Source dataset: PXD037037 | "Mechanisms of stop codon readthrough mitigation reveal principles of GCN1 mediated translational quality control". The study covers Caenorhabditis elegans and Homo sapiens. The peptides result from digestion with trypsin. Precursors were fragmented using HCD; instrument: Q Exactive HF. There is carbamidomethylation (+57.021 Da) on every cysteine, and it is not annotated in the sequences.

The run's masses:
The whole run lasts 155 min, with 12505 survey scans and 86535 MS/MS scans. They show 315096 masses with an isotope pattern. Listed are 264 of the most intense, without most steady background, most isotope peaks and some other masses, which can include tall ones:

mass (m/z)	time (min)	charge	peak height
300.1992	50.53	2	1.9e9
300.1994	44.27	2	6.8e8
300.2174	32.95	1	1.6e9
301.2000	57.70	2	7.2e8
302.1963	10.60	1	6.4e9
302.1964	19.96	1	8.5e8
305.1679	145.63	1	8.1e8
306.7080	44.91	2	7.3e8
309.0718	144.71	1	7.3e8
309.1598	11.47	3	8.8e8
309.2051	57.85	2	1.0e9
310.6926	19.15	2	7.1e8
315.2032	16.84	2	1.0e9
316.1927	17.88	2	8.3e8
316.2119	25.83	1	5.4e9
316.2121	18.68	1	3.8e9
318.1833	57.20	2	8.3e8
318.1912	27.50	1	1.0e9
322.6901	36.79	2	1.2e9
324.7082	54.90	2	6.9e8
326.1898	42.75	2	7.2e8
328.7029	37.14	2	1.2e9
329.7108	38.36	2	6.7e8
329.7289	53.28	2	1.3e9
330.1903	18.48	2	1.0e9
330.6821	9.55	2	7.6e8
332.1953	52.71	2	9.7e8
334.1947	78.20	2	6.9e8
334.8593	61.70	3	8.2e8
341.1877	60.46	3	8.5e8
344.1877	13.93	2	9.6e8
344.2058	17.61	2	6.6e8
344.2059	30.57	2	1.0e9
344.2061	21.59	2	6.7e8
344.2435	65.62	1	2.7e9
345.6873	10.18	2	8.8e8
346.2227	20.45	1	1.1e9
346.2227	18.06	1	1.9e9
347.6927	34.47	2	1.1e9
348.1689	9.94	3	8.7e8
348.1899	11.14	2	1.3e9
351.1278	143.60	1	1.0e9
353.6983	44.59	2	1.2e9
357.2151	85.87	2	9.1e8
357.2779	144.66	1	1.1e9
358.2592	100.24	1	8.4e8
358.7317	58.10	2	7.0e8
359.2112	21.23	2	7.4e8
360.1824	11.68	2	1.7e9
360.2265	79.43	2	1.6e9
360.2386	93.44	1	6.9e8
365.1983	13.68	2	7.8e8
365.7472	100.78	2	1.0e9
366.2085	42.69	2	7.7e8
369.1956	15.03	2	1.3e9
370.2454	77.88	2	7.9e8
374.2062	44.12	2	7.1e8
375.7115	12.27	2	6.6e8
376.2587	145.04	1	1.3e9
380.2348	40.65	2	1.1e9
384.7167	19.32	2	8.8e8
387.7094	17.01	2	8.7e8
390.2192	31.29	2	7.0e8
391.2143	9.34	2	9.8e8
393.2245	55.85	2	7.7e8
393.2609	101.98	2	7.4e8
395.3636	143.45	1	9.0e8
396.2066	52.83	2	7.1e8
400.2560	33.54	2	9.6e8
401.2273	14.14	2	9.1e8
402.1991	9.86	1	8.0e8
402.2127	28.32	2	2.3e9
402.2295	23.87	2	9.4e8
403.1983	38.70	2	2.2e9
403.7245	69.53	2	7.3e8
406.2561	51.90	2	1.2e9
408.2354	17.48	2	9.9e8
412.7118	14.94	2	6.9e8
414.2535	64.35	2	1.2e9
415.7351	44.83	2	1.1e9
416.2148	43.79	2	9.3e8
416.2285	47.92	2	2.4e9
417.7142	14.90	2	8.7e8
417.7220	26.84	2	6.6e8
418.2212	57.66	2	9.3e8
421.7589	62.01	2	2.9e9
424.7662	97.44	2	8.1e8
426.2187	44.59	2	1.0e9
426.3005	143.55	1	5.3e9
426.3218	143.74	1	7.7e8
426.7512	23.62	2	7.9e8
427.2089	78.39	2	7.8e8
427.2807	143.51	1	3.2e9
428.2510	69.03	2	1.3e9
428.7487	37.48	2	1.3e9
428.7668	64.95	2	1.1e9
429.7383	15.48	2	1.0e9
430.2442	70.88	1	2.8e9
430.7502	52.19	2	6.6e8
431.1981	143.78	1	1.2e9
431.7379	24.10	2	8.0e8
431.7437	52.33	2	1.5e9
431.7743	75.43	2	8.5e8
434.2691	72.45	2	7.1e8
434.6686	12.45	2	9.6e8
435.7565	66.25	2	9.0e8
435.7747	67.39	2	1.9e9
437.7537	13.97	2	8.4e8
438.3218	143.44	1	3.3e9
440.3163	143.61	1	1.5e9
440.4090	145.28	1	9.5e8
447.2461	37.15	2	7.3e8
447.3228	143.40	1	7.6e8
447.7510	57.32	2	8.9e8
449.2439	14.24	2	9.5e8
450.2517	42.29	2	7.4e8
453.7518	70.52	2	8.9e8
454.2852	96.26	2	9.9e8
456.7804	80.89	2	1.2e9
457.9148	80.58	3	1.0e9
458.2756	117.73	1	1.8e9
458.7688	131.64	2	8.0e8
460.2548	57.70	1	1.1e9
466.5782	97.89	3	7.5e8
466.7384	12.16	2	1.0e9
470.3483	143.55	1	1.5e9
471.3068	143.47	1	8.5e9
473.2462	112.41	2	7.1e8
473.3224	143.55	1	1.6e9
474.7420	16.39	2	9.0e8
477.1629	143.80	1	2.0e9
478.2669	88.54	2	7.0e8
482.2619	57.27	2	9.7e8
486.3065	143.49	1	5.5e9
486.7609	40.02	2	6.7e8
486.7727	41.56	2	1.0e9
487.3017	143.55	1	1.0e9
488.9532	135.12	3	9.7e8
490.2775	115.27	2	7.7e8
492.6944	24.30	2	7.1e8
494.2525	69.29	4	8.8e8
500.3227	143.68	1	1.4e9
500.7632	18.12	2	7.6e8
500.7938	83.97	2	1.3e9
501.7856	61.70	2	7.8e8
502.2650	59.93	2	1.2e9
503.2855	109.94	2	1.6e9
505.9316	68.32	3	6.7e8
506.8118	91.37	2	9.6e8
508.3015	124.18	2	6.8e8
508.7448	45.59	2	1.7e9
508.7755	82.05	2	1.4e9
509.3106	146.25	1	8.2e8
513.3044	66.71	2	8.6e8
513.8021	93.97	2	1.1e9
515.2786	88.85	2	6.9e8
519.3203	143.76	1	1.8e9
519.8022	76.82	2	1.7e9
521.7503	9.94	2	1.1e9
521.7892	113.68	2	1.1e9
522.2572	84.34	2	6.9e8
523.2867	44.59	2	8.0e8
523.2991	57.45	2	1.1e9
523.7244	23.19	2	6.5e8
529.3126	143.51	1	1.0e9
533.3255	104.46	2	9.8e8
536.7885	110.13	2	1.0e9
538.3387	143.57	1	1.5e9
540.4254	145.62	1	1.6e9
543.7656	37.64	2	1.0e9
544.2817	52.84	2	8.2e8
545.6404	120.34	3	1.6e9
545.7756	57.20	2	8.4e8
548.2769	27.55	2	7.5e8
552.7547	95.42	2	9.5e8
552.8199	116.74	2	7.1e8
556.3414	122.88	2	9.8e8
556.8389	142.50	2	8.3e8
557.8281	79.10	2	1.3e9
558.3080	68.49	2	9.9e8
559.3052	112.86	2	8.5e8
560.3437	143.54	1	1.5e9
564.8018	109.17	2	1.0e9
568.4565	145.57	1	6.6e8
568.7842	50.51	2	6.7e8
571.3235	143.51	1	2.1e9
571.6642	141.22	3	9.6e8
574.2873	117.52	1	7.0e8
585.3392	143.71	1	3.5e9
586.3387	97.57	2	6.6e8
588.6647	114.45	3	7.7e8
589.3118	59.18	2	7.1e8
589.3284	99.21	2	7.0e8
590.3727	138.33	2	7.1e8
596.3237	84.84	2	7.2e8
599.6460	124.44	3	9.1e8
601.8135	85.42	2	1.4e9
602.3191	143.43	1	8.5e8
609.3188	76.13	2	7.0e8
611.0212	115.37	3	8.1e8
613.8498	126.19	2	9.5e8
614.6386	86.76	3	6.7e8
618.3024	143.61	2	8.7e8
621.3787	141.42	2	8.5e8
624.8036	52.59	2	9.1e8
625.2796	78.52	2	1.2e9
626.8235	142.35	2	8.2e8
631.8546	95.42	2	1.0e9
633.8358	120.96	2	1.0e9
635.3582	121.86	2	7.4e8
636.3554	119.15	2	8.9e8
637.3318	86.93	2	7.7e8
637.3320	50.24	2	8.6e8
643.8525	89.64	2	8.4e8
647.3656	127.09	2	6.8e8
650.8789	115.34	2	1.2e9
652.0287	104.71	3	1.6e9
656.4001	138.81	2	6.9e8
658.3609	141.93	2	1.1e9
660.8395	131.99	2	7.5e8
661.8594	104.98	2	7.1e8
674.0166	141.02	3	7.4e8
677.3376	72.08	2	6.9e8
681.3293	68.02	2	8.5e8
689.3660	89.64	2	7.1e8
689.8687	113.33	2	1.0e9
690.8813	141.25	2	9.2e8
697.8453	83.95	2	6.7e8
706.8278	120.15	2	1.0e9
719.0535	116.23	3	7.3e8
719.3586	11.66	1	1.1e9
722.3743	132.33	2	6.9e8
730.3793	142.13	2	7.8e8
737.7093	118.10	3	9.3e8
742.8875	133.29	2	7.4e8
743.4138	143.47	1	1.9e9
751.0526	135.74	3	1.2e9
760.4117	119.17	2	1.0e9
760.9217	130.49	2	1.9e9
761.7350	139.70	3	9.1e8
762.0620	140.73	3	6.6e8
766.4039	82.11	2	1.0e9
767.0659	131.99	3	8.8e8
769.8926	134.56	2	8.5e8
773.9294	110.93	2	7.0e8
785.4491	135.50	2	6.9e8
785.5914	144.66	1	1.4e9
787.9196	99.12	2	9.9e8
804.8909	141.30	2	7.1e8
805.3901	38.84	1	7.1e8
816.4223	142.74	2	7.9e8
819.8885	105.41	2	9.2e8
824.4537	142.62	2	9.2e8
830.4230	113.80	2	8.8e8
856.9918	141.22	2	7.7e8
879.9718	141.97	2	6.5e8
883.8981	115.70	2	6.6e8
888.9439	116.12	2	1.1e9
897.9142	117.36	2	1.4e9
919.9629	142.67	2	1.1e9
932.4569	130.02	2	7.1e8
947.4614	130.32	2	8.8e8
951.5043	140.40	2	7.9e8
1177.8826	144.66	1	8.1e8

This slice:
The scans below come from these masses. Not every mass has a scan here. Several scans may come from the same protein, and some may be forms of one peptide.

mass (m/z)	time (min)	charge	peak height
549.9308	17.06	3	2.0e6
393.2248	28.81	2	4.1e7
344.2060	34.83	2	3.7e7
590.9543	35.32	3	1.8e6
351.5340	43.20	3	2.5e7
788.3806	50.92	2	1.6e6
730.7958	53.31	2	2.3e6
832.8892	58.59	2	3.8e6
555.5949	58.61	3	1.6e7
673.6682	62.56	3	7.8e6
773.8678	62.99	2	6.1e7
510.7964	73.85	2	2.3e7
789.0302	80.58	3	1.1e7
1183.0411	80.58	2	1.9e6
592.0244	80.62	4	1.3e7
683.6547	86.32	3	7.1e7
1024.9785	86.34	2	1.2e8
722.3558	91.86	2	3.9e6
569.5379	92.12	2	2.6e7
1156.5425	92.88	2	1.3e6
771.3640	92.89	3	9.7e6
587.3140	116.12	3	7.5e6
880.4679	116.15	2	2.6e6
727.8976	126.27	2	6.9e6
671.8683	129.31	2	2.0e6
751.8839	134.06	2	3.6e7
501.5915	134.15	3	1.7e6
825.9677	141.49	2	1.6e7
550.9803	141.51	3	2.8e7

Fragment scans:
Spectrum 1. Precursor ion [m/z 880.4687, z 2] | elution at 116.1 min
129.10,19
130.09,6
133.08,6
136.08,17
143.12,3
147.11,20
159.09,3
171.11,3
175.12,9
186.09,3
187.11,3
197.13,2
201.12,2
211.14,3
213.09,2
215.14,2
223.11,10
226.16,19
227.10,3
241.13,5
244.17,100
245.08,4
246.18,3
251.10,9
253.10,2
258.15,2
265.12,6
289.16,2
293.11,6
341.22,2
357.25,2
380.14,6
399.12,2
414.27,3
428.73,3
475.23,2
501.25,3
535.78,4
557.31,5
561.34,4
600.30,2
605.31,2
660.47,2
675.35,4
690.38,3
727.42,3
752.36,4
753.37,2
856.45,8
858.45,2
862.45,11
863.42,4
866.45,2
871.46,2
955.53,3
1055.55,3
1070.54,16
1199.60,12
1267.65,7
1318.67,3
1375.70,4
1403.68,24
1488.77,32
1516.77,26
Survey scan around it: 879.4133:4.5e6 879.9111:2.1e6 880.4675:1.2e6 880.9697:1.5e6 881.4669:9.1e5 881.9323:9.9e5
Rank 1: TRVAEGLEVDEFGLPK, probability 0.99
Protein: Charged multivesicular body protein 5 (vps-60, O16458)
Matched peaks: {"y1-18": 129.10, "y1-17": 130.09, "int(VA-28)": 143.12, "y1": 147.11, "int(VA)": 171.11, "int(LP)": 211.14, "y2-18": 226.16, "b2-17": 241.13, "y2": 244.17, "int(DE)": 245.08, "y3": 357.25, "y4": 414.27, "b8^2": 428.73, "b10^2": 535.78, "b5": 557.31, "y5": 561.34, "b11^2": 600.30, "y6": 690.38, "b7": 727.42, "b8": 856.45, "parent-18^2": 871.46, "b9": 955.53, "b10": 1070.54, "b11": 1199.60, "b13": 1403.68, "a14": 1488.77, "b14": 1516.77}

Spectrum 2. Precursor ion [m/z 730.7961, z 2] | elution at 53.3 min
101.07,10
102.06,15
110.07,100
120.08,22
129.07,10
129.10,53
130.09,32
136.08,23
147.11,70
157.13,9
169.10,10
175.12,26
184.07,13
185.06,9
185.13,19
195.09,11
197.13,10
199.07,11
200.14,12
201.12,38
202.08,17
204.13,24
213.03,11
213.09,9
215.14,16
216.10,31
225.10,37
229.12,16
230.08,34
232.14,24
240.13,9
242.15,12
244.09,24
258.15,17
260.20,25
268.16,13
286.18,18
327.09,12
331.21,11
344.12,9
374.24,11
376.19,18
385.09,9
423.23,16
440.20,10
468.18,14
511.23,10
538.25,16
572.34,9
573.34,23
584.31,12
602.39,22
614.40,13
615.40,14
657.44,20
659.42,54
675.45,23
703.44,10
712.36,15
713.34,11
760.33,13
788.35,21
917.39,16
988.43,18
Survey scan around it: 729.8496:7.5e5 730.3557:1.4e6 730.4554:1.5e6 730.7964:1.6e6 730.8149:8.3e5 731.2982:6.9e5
Rank 1: NDNEAESYDFEK, probability 0.99
Protein: Vesicle transport protein USE1 (Y110A7A.11, Q9N598)
Matched peaks: {"E immonium": 102.06, "F immonium": 120.08, "y1-18": 129.10, "y1-17": 130.09, "Y immonium": 136.08, "y1": 147.11, "a2": 202.08, "b2": 230.08, "y2-18": 258.15, "b3-17": 327.09, "b3": 344.12, "y3": 423.23, "y4": 538.25, "y6": 788.35, "y7": 917.39, "y8": 988.43}

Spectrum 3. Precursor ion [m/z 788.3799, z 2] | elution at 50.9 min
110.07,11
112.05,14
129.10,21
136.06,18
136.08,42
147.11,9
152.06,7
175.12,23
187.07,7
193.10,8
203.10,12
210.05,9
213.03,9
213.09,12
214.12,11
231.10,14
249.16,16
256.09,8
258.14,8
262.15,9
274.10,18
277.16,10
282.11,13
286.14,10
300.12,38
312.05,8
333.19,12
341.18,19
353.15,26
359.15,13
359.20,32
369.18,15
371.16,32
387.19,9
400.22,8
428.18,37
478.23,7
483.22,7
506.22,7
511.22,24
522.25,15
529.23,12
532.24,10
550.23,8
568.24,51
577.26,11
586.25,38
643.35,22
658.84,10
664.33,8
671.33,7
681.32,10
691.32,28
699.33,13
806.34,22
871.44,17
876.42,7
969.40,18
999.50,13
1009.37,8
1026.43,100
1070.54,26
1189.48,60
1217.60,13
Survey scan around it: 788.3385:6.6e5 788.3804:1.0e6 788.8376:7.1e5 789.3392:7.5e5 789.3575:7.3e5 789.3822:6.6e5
Rank 1: TEQFAQNNPVNGTR, probability 0.99
Protein: AD domain-containing protein (CELE_M142.5, A0A486WUL5)
Matched peaks: {"y1": 175.12, "a2": 203.10, "b2-18": 213.09, "b2": 231.10, "y3": 333.19, "b3": 359.15, "a4": 478.23, "b4": 506.22, "b5": 577.26, "y6": 643.35, "y12-18^2": 664.33, "y8": 871.44, "y9": 999.50, "y10": 1070.54, "y11": 1217.60}

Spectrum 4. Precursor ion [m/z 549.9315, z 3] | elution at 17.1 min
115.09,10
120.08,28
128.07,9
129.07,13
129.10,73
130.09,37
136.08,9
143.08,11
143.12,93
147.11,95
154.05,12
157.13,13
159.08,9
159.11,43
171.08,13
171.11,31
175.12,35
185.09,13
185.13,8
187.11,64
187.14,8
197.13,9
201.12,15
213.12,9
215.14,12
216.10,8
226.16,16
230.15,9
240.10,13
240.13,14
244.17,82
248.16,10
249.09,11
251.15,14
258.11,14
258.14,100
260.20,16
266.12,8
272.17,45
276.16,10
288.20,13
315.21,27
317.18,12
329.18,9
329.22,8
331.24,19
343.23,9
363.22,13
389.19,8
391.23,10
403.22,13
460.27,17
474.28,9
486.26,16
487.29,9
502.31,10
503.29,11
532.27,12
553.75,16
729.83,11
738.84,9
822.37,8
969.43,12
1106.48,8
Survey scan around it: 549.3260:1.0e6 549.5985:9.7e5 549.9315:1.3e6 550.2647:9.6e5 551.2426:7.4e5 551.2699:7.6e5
Rank 1: none found

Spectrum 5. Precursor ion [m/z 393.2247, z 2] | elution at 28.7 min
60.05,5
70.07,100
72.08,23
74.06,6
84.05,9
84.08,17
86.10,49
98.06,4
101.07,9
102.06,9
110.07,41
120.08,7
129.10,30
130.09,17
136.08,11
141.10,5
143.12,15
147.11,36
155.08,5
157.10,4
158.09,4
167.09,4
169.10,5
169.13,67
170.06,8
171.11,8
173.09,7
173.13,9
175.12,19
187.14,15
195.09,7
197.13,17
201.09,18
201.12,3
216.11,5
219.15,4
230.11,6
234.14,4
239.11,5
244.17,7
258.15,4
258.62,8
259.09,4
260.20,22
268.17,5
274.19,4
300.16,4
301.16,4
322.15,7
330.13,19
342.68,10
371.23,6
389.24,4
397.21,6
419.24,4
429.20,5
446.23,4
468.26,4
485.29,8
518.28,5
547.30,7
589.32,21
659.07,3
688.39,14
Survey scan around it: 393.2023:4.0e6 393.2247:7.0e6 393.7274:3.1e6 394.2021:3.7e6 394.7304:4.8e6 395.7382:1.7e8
Rank 1: PVAEELK, probability 0.99
Protein: Probable phosphoglycerate kinase (pgk-1, P91427)
Matched peaks: {"P immonium": 70.07, "V immonium": 72.08, "E-18 immonium": 84.05, "K-17 immonium": 84.08, "L/I immonium": 86.10, "E immonium": 102.06, "y1-18": 129.10, "y1-17": 130.09, "int(VA-28)": 143.12, "y1": 147.11, "a2": 169.13, "int(VA)": 171.11, "int(AE-28)": 173.09, "b2": 197.13, "int(AE)": 201.09, "int(EE)": 259.09, "y2": 260.20, "b3": 268.17, "int(VAE)": 300.16, "int(AEE)": 330.13, "y3-18": 371.23, "y3": 389.24, "b4": 397.21, "int(VAEE)": 429.20, "y4": 518.28, "y5": 589.32, "y6": 688.39}

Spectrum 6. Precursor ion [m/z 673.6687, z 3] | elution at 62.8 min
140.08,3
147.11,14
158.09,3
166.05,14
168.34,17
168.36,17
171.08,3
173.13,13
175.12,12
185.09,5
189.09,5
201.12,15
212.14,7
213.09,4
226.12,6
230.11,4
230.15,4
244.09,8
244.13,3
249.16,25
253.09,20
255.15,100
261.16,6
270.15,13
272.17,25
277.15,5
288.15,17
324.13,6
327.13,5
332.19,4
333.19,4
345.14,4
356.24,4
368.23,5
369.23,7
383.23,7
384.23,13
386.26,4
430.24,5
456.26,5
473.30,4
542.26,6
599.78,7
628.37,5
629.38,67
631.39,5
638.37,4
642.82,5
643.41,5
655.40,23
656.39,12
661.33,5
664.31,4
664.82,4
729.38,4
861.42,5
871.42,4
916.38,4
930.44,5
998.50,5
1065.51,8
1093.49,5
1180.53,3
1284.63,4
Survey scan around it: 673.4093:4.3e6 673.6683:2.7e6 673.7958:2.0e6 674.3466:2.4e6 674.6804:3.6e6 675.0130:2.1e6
Rank 1: LYDQTLGTQHGTIEEANK at M+1, probability 0.90
Protein: Small ribosomal subunit protein mS26 (mrps-26, Q95QS3)
Matched peaks: {"y1": 147.11, "y2-17": 244.13, "a2": 249.16, "y2": 261.16, "b2": 277.15, "y3": 332.19, "y12^2": 642.82, "y8": 861.42, "y16^2": 871.42, "y9": 998.50, "y12": 1284.63}

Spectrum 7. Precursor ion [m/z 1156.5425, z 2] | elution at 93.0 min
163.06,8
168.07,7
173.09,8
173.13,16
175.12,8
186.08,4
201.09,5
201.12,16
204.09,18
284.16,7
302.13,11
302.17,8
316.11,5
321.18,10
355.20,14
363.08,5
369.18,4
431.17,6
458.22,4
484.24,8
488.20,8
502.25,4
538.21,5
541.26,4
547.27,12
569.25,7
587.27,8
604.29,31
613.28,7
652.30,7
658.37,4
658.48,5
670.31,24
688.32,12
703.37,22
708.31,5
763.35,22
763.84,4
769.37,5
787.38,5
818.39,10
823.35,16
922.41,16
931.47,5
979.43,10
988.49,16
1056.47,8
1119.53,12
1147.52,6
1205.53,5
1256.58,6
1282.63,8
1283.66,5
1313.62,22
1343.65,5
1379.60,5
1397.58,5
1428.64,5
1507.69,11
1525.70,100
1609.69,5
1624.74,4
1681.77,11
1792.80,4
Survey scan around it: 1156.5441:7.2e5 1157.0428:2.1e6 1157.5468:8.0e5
Rank 1: TVTAEEGVPDGHMGLDVGPESSK, probability 0.99
Protein: Probable phosphoglycerate kinase (pgk-1, P91427)
Matched peaks: {"int(TA)": 173.09, "a2": 173.13, "int(AE)": 201.09, "b2": 201.12, "b3-18": 284.16, "int(TAE)": 302.13, "b3": 302.17, "int(EEG)": 316.11, "y3": 321.18, "b4-18": 355.20, "int(GVPD)": 369.18, "int(TAEE)": 431.17, "b5-18": 484.24, "b5": 502.25, "int(PDGHM)": 538.21, "y5": 547.27, "y6-17": 587.27, "y6": 604.29, "b6-18": 613.28, "b7-18": 670.31, "b7": 688.32, "y7": 703.37, "y15^2": 763.35, "b8-18": 769.37, "b8": 787.38, "y8": 818.39, "y9": 931.47, "y10": 988.49, "b11": 1056.47, "y11": 1119.53, "parent-18^2": 1147.52, "y12": 1256.58, "y13": 1313.62, "y14": 1428.64, "y15-18": 1507.69, "y15": 1525.70, "b16": 1609.69, "y16": 1624.74, "y17": 1681.77, "y18-18": 1792.80}

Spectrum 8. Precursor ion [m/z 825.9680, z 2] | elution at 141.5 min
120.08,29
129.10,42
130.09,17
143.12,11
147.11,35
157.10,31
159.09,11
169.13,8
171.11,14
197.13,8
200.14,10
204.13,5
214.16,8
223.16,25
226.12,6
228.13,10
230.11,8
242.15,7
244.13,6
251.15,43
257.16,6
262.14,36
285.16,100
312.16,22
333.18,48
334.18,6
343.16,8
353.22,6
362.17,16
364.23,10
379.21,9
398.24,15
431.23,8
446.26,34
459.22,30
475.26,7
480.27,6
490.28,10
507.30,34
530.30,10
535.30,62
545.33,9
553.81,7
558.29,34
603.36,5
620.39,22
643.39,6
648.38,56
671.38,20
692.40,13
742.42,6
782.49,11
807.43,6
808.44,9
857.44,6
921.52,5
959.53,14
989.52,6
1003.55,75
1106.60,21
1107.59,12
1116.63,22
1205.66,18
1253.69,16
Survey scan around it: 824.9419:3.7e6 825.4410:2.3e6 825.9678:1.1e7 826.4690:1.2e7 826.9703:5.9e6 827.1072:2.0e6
Rank 1: GVQIHLPVDFVIADK, probability 0.99
Protein: Probable phosphoglycerate kinase (pgk-1, P91427)
Matched peaks: {"F immonium": 120.08, "a2": 129.10, "y1-17": 130.09, "y1": 147.11, "b2": 157.10, "int(PV-28)": 169.13, "int(PV)": 197.13, "int(VQ-28)": 200.14, "int(QI-28)": 214.16, "int(IH-28)": 223.16, "int(VQ)": 228.13, "int(QI)": 242.15, "y2-18": 244.13, "int(IH)": 251.15, "a3": 257.16, "y2": 262.14, "b3": 285.16, "int(PVD)": 312.16, "y3": 333.18, "int(VDF)": 362.17, "int(IHL)": 364.23, "int(QIH)": 379.21, "b4": 398.24, "y4": 446.26, "int(PVDF)": 459.22, "b9^2": 480.27, "a5": 507.30, "b5": 535.30, "y5": 545.33, "b10^2": 553.81, "int(PVDFV)": 558.29, "a6": 620.39, "b6": 648.38, "int(PVDFVI)": 671.38, "y6": 692.40, "y7": 807.43, "b9": 959.53, "y9": 1003.55, "b10": 1106.60, "y10": 1116.63, "b11": 1205.66, "y11": 1253.69}

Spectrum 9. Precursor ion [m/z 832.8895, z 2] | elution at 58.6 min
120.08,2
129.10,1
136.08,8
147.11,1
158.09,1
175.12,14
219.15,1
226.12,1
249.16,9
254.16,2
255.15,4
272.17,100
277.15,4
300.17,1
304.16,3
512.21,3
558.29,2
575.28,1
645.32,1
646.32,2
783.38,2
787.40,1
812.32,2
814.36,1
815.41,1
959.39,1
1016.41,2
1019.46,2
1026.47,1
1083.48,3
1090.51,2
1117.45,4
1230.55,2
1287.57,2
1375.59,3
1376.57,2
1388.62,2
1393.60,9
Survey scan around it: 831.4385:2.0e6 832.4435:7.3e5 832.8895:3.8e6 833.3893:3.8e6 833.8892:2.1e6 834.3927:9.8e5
Rank 1: YLTGFGNEHATSDPR, probability 0.99
Protein: Homogentisate 1,2-dioxygenase (hgo-1, Q9Y041)
Matched peaks: {"F immonium": 120.08, "Y immonium": 136.08, "y1-17": 158.09, "y1": 175.12, "a2": 249.16, "y2-18": 254.16, "y2-17": 255.15, "y2": 272.17, "b2": 277.15, "y5": 575.28, "y6": 646.32, "y7": 783.38, "b9": 1019.46, "y9": 1026.47, "y10": 1083.48, "b10": 1090.51, "y11": 1230.55, "y12": 1287.57, "b13-18": 1375.59, "b13-17": 1376.57, "y13": 1388.62, "b13": 1393.60}

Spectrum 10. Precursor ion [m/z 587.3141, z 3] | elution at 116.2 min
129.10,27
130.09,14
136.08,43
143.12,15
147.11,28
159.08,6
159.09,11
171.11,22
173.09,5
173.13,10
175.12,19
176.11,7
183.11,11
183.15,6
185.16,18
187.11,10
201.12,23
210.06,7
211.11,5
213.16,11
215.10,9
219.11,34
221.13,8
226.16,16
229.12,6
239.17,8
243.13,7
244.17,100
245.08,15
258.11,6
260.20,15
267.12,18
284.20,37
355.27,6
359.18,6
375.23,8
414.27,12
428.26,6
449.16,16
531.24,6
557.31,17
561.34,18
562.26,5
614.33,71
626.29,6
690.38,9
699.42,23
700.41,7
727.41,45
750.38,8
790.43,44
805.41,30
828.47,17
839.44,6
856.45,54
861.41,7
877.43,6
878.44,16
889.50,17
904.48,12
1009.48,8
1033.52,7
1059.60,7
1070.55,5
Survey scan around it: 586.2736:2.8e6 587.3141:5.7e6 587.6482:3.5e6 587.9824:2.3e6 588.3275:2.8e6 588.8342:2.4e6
The same neutral mass as scan 1, in a different charge state and at about the same time. Recurring here: scan 1's b7, b8, b10, y1, y2, y4, y5 and y6.
Rank 1: TRVAEGLEVDEFGLPK, probability 0.99
Protein: Charged multivesicular body protein 5 (vps-60, O16458)
Matched peaks: {"y1-18": 129.10, "y1-17": 130.09, "int(VA-28)": 143.12, "y1": 147.11, "int(VA)": 171.11, "int(VD-28)": 187.11, "int(EV-28)": 201.12, "int(EV-18)": 211.11, "int(VD)": 215.10, "y2-18": 226.16, "int(EV)": 229.12, "int(LE)": 243.13, "y2": 244.17, "int(DE)": 245.08, "int(AEG)": 258.11, "y4": 414.27, "b4": 428.26, "int(DEFG)": 449.16, "b5": 557.31, "y5": 561.34, "b6": 614.33, "y6": 690.38, "a7": 699.42, "b7": 727.41, "b14-17^2": 750.38, "y7": 805.41, "b8": 856.45, "y8": 904.48, "y9": 1033.52, "b10": 1070.55}

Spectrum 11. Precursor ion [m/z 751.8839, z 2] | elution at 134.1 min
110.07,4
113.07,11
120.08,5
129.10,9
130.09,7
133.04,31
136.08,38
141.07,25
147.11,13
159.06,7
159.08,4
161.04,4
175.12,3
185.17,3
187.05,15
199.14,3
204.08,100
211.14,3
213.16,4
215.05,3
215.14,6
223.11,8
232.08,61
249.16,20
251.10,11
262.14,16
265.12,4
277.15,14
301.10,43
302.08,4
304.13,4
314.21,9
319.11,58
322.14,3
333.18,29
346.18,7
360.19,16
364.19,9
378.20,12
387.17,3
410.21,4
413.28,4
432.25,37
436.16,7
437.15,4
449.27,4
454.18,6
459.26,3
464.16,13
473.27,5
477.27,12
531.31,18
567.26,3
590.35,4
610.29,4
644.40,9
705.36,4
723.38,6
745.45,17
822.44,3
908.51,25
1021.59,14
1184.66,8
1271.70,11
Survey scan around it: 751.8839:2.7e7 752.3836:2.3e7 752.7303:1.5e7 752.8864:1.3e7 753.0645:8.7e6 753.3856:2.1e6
Rank 1: CASYLYTLVVADK, probability 0.99
Protein: Large ribosomal subunit protein eL38 (rpl-38, O17570)
Matched peaks: {"y1-18": 129.10, "y1-17": 130.09, "a1": 133.04, "Y immonium": 136.08, "int(AS-18)": 141.07, "y1": 147.11, "int(AS)": 159.08, "int(LV-28)": 185.17, "int(VV)": 199.14, "a2": 204.08, "int(LV)": 213.16, "int(TL)": 215.14, "int(SY-28)": 223.11, "b2": 232.08, "int(YL-28)": 249.16, "int(SY)": 251.10, "y2": 262.14, "int(YT)": 265.12, "int(YL)": 277.15, "b3-18": 301.10, "int(ASY-18)": 304.13, "int(TLV)": 314.21, "b3": 319.11, "int(ASY)": 322.14, "y3": 333.18, "int(SYL-18)": 346.18, "int(LYT-18)": 360.19, "int(SYL)": 364.19, "int(LYT)": 378.20, "int(TLVV)": 413.28, "y4": 432.25, "b4-18": 464.16, "int(YTLV)": 477.27, "y5": 531.31, "y6": 644.40, "y7": 745.45, "y8": 908.51, "y9": 1021.59, "y10": 1184.66, "y11": 1271.70}

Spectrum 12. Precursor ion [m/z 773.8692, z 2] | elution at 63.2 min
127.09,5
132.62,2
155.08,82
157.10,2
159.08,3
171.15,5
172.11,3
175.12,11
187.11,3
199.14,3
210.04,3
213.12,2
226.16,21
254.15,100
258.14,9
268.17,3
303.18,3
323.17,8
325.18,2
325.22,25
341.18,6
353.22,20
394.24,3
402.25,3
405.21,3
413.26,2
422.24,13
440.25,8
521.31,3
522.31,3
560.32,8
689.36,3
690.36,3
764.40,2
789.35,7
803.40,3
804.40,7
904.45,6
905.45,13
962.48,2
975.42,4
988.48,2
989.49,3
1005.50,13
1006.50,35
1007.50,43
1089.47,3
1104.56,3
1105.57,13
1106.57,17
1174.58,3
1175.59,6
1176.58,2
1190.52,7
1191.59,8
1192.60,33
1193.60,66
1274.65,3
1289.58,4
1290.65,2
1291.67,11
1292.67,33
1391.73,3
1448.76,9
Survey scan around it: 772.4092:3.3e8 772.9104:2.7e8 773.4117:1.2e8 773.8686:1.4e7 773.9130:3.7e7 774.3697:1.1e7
Rank 1: SAVVTNWGNEEQGR, probability 0.75; or something unlisted, probability 0.25
Protein: Small ribosomal subunit protein eS12 (rps-12, P49196), if the peptide is right
Matched peaks: {"b2": 159.08, "y1": 175.12, "b3": 258.14, "b5-18": 440.25, "y7": 789.35, "y8": 975.42, "y9": 1089.47, "y10": 1190.52, "y11": 1289.58}

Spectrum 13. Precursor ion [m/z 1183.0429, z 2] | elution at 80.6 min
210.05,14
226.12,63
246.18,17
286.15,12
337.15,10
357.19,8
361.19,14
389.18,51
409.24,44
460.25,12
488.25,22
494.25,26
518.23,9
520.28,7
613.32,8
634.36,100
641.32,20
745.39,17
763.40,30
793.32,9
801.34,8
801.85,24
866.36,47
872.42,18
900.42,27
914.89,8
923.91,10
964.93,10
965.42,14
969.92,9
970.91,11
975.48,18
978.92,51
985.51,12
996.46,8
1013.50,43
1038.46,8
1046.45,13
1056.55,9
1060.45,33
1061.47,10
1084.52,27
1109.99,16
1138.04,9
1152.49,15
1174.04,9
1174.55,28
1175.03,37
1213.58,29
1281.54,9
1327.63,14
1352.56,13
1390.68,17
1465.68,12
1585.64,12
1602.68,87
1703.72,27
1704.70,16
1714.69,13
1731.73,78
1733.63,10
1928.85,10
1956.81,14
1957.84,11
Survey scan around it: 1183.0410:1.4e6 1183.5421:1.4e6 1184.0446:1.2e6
Rank 1: REAHFCVLAENCDEPQYVK, probability 0.99
Protein: Small ribosomal subunit protein eS12 (rps-12, P49196)
Matched peaks: {"int(PQ)": 226.12, "y2": 246.18, "b2": 286.15, "b3": 357.19, "int(PQY)": 389.18, "y3": 409.24, "int(PQYV)": 488.25, "b4": 494.25, "int(EPQY)": 518.23, "y4-17": 520.28, "a5": 613.32, "y5": 634.36, "b5": 641.32, "y6-18": 745.39, "y6": 763.40, "b6": 801.34, "b13^2": 801.85, "b14^2": 866.36, "a7": 872.42, "b7": 900.42, "b15^2": 914.89, "b16-18^2": 969.92, "b16^2": 978.92, "a8": 985.51, "b8-17": 996.46, "b8": 1013.50, "y8": 1038.46, "a9": 1056.55, "b17^2": 1060.45, "b9": 1084.52, "b18^2": 1109.99, "y9": 1152.49, "parent-18^2": 1174.04, "b10": 1213.58, "y10": 1281.54, "b11": 1327.63, "y11": 1352.56, "y12": 1465.68, "b13-17": 1585.64, "b13": 1602.68, "a14": 1703.72, "b14-17": 1714.69, "b14": 1731.73}

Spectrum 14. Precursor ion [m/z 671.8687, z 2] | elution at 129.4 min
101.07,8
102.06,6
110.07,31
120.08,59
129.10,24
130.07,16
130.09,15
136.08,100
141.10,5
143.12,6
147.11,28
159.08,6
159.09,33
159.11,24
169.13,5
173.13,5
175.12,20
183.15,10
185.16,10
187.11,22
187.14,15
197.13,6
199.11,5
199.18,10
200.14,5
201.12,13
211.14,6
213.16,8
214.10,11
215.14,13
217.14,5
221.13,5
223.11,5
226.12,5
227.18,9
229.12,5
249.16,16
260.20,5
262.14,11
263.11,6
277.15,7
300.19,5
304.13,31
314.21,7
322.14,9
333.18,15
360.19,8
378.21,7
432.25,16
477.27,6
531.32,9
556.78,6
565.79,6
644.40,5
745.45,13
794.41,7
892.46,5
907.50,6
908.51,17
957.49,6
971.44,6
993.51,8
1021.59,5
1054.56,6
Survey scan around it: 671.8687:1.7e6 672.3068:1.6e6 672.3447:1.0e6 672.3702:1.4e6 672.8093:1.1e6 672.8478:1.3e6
Against scan 11, this peptide measures about 160.03 Da lighter. The peaks in common include scan 11's y2, y3, y4, y5, y6, y7, y8 and y9. Shifted by that mass: scan 11's b3 to 159.08 (b2 here).
Rank 1: ASYLYTLVVADK, probability 0.99
Protein: Large ribosomal subunit protein eL38 (rpl-38, O17570)
Matched peaks: {"y1-18": 129.10, "y1-17": 130.09, "Y immonium": 136.08, "y1": 147.11, "b2": 159.08, "y2": 262.14, "b3-18": 304.13, "int(TLV)": 314.21, "b3": 322.14, "y3": 333.18, "int(LYT-18)": 360.19, "int(LYT)": 378.21, "y4": 432.25, "int(YTLV)": 477.27, "y5": 531.32, "y6": 644.40, "y7": 745.45, "b7-18": 794.41, "y8": 908.51, "y9": 1021.59}

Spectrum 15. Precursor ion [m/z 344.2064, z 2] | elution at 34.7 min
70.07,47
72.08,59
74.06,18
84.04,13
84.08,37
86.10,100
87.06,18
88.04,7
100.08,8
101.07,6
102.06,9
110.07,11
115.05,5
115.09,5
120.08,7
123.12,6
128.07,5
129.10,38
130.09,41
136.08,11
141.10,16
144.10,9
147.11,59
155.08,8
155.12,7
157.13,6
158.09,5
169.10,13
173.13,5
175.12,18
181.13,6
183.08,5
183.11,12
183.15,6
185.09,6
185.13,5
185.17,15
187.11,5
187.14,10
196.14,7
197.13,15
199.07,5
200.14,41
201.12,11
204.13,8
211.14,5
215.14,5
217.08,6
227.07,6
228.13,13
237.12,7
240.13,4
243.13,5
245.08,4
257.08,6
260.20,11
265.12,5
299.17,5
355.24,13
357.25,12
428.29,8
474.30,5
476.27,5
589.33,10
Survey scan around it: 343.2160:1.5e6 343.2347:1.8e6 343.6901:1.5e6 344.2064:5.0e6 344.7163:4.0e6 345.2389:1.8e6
Rank 1: VAAGELK, probability 0.55; or something unlisted, probability 0.45
Protein: Histone deacetylase 5 (HDAC5, Q9UQL6, Homo sapiens), if the peptide is right
Matched peaks: {"V immonium": 72.08, "E-18 immonium": 84.04, "K-17 immonium": 84.08, "L/I immonium": 86.10, "E immonium": 102.06, "y1-18": 129.10, "y1-17": 130.09, "y1": 147.11, "y2": 260.20, "b4": 299.17}

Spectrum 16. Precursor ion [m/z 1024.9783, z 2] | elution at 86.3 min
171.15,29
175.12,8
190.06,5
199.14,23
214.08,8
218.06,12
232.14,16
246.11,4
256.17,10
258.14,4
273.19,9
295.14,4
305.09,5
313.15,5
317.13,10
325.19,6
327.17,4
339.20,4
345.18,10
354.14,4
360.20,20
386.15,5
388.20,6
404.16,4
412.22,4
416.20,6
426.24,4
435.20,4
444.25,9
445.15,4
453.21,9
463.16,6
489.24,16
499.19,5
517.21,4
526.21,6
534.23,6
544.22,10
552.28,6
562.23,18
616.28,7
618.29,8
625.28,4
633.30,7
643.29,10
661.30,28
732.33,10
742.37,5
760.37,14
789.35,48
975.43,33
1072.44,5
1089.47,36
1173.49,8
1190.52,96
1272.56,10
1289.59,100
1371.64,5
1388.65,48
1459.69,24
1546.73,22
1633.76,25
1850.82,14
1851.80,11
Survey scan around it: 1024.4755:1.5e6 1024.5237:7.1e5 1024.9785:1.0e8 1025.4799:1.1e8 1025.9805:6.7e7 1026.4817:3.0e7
Rank 1: VVGCSSAVVTNWGNEEQGR, probability 0.99
Protein: Small ribosomal subunit protein eS12 (rps-12, P49196)
Matched peaks: {"a2": 171.15, "y1": 175.12, "int(GC-28)": 190.06, "b2": 199.14, "int(GC)": 218.06, "y2": 232.14, "int(SSA)": 246.11, "b3": 256.17, "int(SAV)": 258.14, "int(GCS)": 305.09, "int(VGC)": 317.13, "int(SSAV)": 345.18, "y3": 360.20, "a4": 388.20, "int(VGCS)": 404.16, "b4": 416.20, "y4": 489.24, "y5": 618.29, "a7": 633.30, "b7-18": 643.29, "b7": 661.30, "y6": 732.33, "b8": 760.37, "y7": 789.35, "y8": 975.43, "y9-17": 1072.44, "y9": 1089.47, "y10-17": 1173.49, "y10": 1190.52, "y11-17": 1272.56, "y11": 1289.59, "y12-17": 1371.64, "y12": 1388.65, "y13": 1459.69, "y14": 1546.73, "y15": 1633.76, "y17": 1850.82}

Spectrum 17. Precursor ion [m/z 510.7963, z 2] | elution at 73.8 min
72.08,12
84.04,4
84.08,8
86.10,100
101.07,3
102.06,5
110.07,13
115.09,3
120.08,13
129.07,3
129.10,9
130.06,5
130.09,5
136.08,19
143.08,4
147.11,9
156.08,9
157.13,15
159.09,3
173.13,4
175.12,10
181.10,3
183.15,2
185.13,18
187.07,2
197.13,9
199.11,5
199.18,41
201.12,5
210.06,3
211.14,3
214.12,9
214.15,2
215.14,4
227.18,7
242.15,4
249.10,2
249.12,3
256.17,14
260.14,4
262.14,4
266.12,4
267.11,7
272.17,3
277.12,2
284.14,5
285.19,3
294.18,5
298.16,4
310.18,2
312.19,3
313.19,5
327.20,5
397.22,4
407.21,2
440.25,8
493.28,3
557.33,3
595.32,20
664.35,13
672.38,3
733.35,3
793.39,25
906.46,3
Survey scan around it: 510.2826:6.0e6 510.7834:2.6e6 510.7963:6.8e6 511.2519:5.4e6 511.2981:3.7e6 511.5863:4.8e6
Rank 1: IAAAVPTIQH, probability 0.99
Protein: Probable phosphoglycerate kinase (pgk-1, P91427)
Matched peaks: {"V immonium": 72.08, "Q-17 immonium": 84.04, "L/I immonium": 86.10, "Q immonium": 101.07, "H immonium": 110.07, "int(AA-28)": 115.09, "int(AA)": 143.08, "y1": 156.08, "a2": 157.13, "int(PT-18)": 181.10, "b2": 185.13, "int(VP)": 197.13, "int(PT)": 199.11, "int(AAA)": 214.12, "int(IQ-28)": 214.15, "int(TI)": 215.14, "int(IQ)": 242.15, "b3": 256.17, "y2-18": 266.12, "y2-17": 267.11, "y2": 284.14, "int(PTI-18)": 294.18, "y5^2": 298.16, "int(PTI)": 312.19, "int(AAAV)": 313.19, "b4": 327.20, "y3": 397.22, "int(PTIQ)": 440.25, "y5": 595.32}

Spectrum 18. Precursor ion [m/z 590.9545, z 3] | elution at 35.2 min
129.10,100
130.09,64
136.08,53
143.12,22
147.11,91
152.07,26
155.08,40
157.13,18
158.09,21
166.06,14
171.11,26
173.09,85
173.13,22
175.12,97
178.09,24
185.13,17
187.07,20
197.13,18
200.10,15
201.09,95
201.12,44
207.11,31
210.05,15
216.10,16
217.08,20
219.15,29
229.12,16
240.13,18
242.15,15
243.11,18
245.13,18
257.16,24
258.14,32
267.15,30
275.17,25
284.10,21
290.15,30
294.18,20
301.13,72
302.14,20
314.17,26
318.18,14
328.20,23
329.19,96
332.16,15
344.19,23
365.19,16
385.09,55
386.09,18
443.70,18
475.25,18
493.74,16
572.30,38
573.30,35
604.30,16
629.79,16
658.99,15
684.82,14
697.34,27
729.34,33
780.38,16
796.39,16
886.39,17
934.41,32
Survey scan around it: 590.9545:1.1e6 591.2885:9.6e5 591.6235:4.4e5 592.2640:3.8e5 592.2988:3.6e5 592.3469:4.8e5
Rank 1: AELAQNASHGQGIEAM(+15.99)K, probability 0.90
Protein: Small ribosomal subunit protein mS26 (mrps-26, Q95QS3)
Matched peaks: {"y1-18": 129.10, "y1-17": 130.09, "y1": 147.11, "a2": 173.09, "b2": 201.09, "int(GQG)": 243.11, "b3": 314.17, "y3": 365.19, "y9^2": 493.74, "y12^2": 629.79, "y13-18^2": 684.82, "y14-64^2": 697.34, "y14^2": 729.34}

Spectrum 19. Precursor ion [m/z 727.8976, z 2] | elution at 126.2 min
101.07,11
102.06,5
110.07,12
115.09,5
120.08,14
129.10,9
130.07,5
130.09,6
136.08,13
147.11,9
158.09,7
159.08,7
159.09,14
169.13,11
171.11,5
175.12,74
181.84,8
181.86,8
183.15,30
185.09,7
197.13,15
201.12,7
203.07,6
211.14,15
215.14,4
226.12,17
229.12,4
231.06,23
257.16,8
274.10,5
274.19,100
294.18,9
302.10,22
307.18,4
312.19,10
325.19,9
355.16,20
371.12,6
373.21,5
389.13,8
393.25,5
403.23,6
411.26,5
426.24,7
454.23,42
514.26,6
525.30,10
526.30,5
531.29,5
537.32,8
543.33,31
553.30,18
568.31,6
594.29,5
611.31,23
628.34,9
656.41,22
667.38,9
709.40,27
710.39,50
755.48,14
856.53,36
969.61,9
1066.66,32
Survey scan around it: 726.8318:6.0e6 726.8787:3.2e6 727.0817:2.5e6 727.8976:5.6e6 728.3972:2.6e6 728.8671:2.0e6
Rank 1: DDASPITVLPTAVR, probability 0.99
Protein: Wsv136 (C38H2.3, Q7YX56)
Matched peaks: {"y1-17": 158.09, "int(AS)": 159.08, "int(AV)": 171.11, "y1": 175.12, "int(PI-28)": 183.15, "int(SP)": 185.09, "int(IT-18)": 197.13, "int(TV)": 201.12, "a2": 203.07, "int(PI)": 211.14, "int(IT)": 215.14, "b2": 231.06, "y2-17": 257.16, "a3": 274.10, "y2": 274.19, "int(PIT-18)": 294.18, "b3": 302.10, "int(PIT)": 312.19, "b4-18": 371.12, "b4": 389.13, "int(PITV)": 411.26, "y5-17": 526.30, "y5": 543.33, "y6": 656.41, "y7": 755.48, "y8": 856.53, "y9": 969.61, "y10": 1066.66}

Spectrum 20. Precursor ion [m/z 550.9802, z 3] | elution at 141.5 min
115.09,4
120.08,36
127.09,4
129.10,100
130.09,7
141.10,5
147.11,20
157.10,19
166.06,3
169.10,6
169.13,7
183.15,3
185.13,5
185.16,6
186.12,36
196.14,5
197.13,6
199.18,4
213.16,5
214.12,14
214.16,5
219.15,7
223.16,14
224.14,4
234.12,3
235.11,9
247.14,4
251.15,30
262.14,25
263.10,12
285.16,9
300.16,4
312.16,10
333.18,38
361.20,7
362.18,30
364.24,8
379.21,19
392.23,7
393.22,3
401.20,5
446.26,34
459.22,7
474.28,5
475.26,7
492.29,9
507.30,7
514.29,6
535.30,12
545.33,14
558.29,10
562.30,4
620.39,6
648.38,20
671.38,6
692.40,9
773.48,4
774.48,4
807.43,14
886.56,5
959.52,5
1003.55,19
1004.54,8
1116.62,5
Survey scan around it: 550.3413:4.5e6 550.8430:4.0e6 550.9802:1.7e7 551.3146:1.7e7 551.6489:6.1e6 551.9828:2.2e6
The same neutral mass as scan 8, in a different charge state and at about the same time. Shared peaks include that scan's y2, y3, y4, y5, y6, y7, y9 and y10.
Rank 1: GVQIHLPVDFVIADK, probability 0.99
Protein: Probable phosphoglycerate kinase (pgk-1, P91427)
Matched peaks: {"F immonium": 120.08, "a2": 129.10, "y1-17": 130.09, "y1": 147.11, "b2": 157.10, "int(PV-28)": 169.13, "int(IA)": 185.13, "int(VI-28)": 185.16, "int(PV)": 197.13, "int(VI)": 213.16, "int(FV-28)": 219.15, "int(IH-28)": 223.16, "int(DF-28)": 235.11, "int(FV)": 247.14, "int(IH)": 251.15, "y2": 262.14, "int(DF)": 263.10, "b3": 285.16, "int(IAD)": 300.16, "int(PVD)": 312.16, "y3": 333.18, "int(IHL)": 364.24, "int(QIH)": 379.21, "y4": 446.26, "int(PVDF)": 459.22, "int(QIHL)": 492.29, "a5": 507.30, "b5": 535.30, "y5": 545.33, "int(PVDFV)": 558.29, "a6": 620.39, "b6": 648.38, "int(PVDFVI)": 671.38, "y6": 692.40, "y7": 807.43, "b9": 959.52, "y9": 1003.55, "y10": 1116.62}

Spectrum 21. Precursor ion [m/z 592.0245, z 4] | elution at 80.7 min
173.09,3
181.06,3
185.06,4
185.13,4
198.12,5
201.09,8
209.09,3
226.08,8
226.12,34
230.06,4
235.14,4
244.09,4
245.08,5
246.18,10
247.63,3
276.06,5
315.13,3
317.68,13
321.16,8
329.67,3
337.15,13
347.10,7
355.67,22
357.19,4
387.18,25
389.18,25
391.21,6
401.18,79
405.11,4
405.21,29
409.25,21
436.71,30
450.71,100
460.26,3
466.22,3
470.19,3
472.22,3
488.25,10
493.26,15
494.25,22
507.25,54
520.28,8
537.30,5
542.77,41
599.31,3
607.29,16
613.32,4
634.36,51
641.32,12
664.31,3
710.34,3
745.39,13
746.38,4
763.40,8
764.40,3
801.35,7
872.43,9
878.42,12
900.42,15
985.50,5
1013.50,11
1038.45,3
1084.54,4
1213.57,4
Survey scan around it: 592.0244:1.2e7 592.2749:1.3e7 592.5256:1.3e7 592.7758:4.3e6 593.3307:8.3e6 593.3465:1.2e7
The same neutral mass as scan 13, in a different charge state and at about the same time. Recurring here: scan 13's b7, b8, b9, y2, y3, y5, y6 and y8.
Rank 1: REAHFCVLAENCDEPQYVK, probability 0.99
Protein: Small ribosomal subunit protein eS12 (rps-12, P49196)
Matched peaks: {"int(EA-28)": 173.09, "int(LA)": 185.13, "int(PQ-28)": 198.12, "int(EA)": 201.09, "int(EN-18)": 226.08, "int(PQ)": 226.12, "int(EN)": 244.09, "int(DE)": 245.08, "y2": 246.18, "b4^2": 247.63, "int(CD)": 276.06, "int(AEN)": 315.13, "y5^2": 317.68, "b5^2": 321.16, "b3": 357.19, "int(PQY)": 389.18, "b6^2": 401.18, "int(CDE)": 405.11, "y3": 409.25, "b7^2": 450.71, "int(DEPQ)": 470.19, "int(PQYV)": 488.25, "b4": 494.25, "b8^2": 507.25, "y4-17": 520.28, "y4": 537.30, "b9^2": 542.77, "b10^2": 607.29, "a5": 613.32, "y5": 634.36, "b5": 641.32, "b11^2": 664.31, "y6-18": 745.39, "y6": 763.40, "b6": 801.35, "y7": 878.42, "b7": 900.42, "a8": 985.50, "b8": 1013.50, "y8": 1038.45, "b9": 1084.54}

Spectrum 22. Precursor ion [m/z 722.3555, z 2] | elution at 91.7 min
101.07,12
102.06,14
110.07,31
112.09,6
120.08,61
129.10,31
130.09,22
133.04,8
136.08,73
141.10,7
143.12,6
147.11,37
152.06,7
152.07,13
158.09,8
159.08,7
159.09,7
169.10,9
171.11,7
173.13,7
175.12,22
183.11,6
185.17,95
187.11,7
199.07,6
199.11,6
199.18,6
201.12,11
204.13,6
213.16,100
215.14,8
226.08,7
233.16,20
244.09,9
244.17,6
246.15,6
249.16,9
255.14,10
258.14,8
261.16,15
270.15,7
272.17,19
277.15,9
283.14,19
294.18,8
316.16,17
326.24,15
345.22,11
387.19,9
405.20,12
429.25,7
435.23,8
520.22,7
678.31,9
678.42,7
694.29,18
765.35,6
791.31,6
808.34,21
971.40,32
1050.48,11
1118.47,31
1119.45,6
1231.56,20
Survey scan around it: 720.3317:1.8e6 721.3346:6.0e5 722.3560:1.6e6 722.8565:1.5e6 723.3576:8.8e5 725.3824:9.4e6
Rank 1: IVIFYNSSDEEK, probability 0.99
Protein: Thioredoxin reductase 1 (trxr-1, Q17745)
Matched peaks: {"E immonium": 102.06, "F immonium": 120.08, "y1-18": 129.10, "y1-17": 130.09, "Y immonium": 136.08, "y1": 147.11, "a2": 185.17, "b2": 213.16, "int(IF-28)": 233.16, "y2-18": 258.14, "int(IF)": 261.16, "b3": 326.24, "y3-18": 387.19, "y3": 405.20, "y4": 520.22, "y6": 694.29, "y7-17": 791.31, "y7": 808.34, "y8": 971.40, "y9": 1118.47, "y10": 1231.56}

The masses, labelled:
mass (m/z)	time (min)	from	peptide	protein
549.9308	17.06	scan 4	unassigned	-
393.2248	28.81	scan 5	PVAEELK	pgk-1
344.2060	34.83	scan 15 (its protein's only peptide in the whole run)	VAAGELK (uncertain)	HDAC5, if the peptide is right (rests on one peptide)
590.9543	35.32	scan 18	AELAQNASHGQGIEAM(+15.99)K	mrps-26
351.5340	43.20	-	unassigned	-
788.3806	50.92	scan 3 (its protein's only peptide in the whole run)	TEQFAQNNPVNGTR	AD domain-containing protein (A0A486WUL5) (rests on one peptide)
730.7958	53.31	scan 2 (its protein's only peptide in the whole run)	NDNEAESYDFEK	Y110A7A.11 (rests on one peptide)
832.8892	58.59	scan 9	YLTGFGNEHATSDPR	hgo-1
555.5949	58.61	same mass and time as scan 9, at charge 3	YLTGFGNEHATSDPR	hgo-1
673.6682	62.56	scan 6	LYDQTLGTQHGTIEEANK at M+1	mrps-26
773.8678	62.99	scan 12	SAVVTNWGNEEQGR (uncertain)	rps-12, if the peptide is right
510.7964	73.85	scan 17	IAAAVPTIQH	pgk-1
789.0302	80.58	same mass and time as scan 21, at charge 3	REAHFCVLAENCDEPQYVK	rps-12
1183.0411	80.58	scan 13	REAHFCVLAENCDEPQYVK	rps-12
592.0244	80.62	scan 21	REAHFCVLAENCDEPQYVK	rps-12
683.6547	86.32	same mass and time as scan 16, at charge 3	VVGCSSAVVTNWGNEEQGR	rps-12
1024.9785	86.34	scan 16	VVGCSSAVVTNWGNEEQGR	rps-12
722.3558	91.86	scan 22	IVIFYNSSDEEK	trxr-1
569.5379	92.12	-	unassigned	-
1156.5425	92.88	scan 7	TVTAEEGVPDGHMGLDVGPESSK	pgk-1
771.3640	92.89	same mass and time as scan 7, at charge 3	TVTAEEGVPDGHMGLDVGPESSK	pgk-1
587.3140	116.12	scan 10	TRVAEGLEVDEFGLPK	vps-60
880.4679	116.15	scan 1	TRVAEGLEVDEFGLPK	vps-60
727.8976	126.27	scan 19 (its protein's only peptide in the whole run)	DDASPITVLPTAVR	C38H2.3 (rests on one peptide)
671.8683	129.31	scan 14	ASYLYTLVVADK	rpl-38
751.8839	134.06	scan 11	CASYLYTLVVADK	rpl-38
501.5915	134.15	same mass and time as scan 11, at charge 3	CASYLYTLVVADK	rpl-38
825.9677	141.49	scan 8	GVQIHLPVDFVIADK	pgk-1
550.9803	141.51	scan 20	GVQIHLPVDFVIADK	pgk-1

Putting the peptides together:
- Scans 5, 7, 8, 17 and 20: 4 peptides of Probable phosphoglycerate kinase (pgk-1, P91427). These scans cover residues 40-49, 79-85, 276-290 and 299-321 of its 417 residues.
- Scans 6 and 18: 2 peptides of Small ribosomal subunit protein mS26 (mrps-26, Q95QS3). These scans cover residues 93-109 and 232-249 of its 255 residues.
- Scans 11 and 14: 2 peptides of Large ribosomal subunit protein eL38 (rpl-38, O17570). These scans cover residues 38-50 of its 70 residues.
- Scans 13, 16 and 21: 2 peptides of Small ribosomal subunit protein eS12 (rps-12, P49196). These scans cover residues 53-71 and 111-129 of its 140 residues. Scan 12 may belong here too.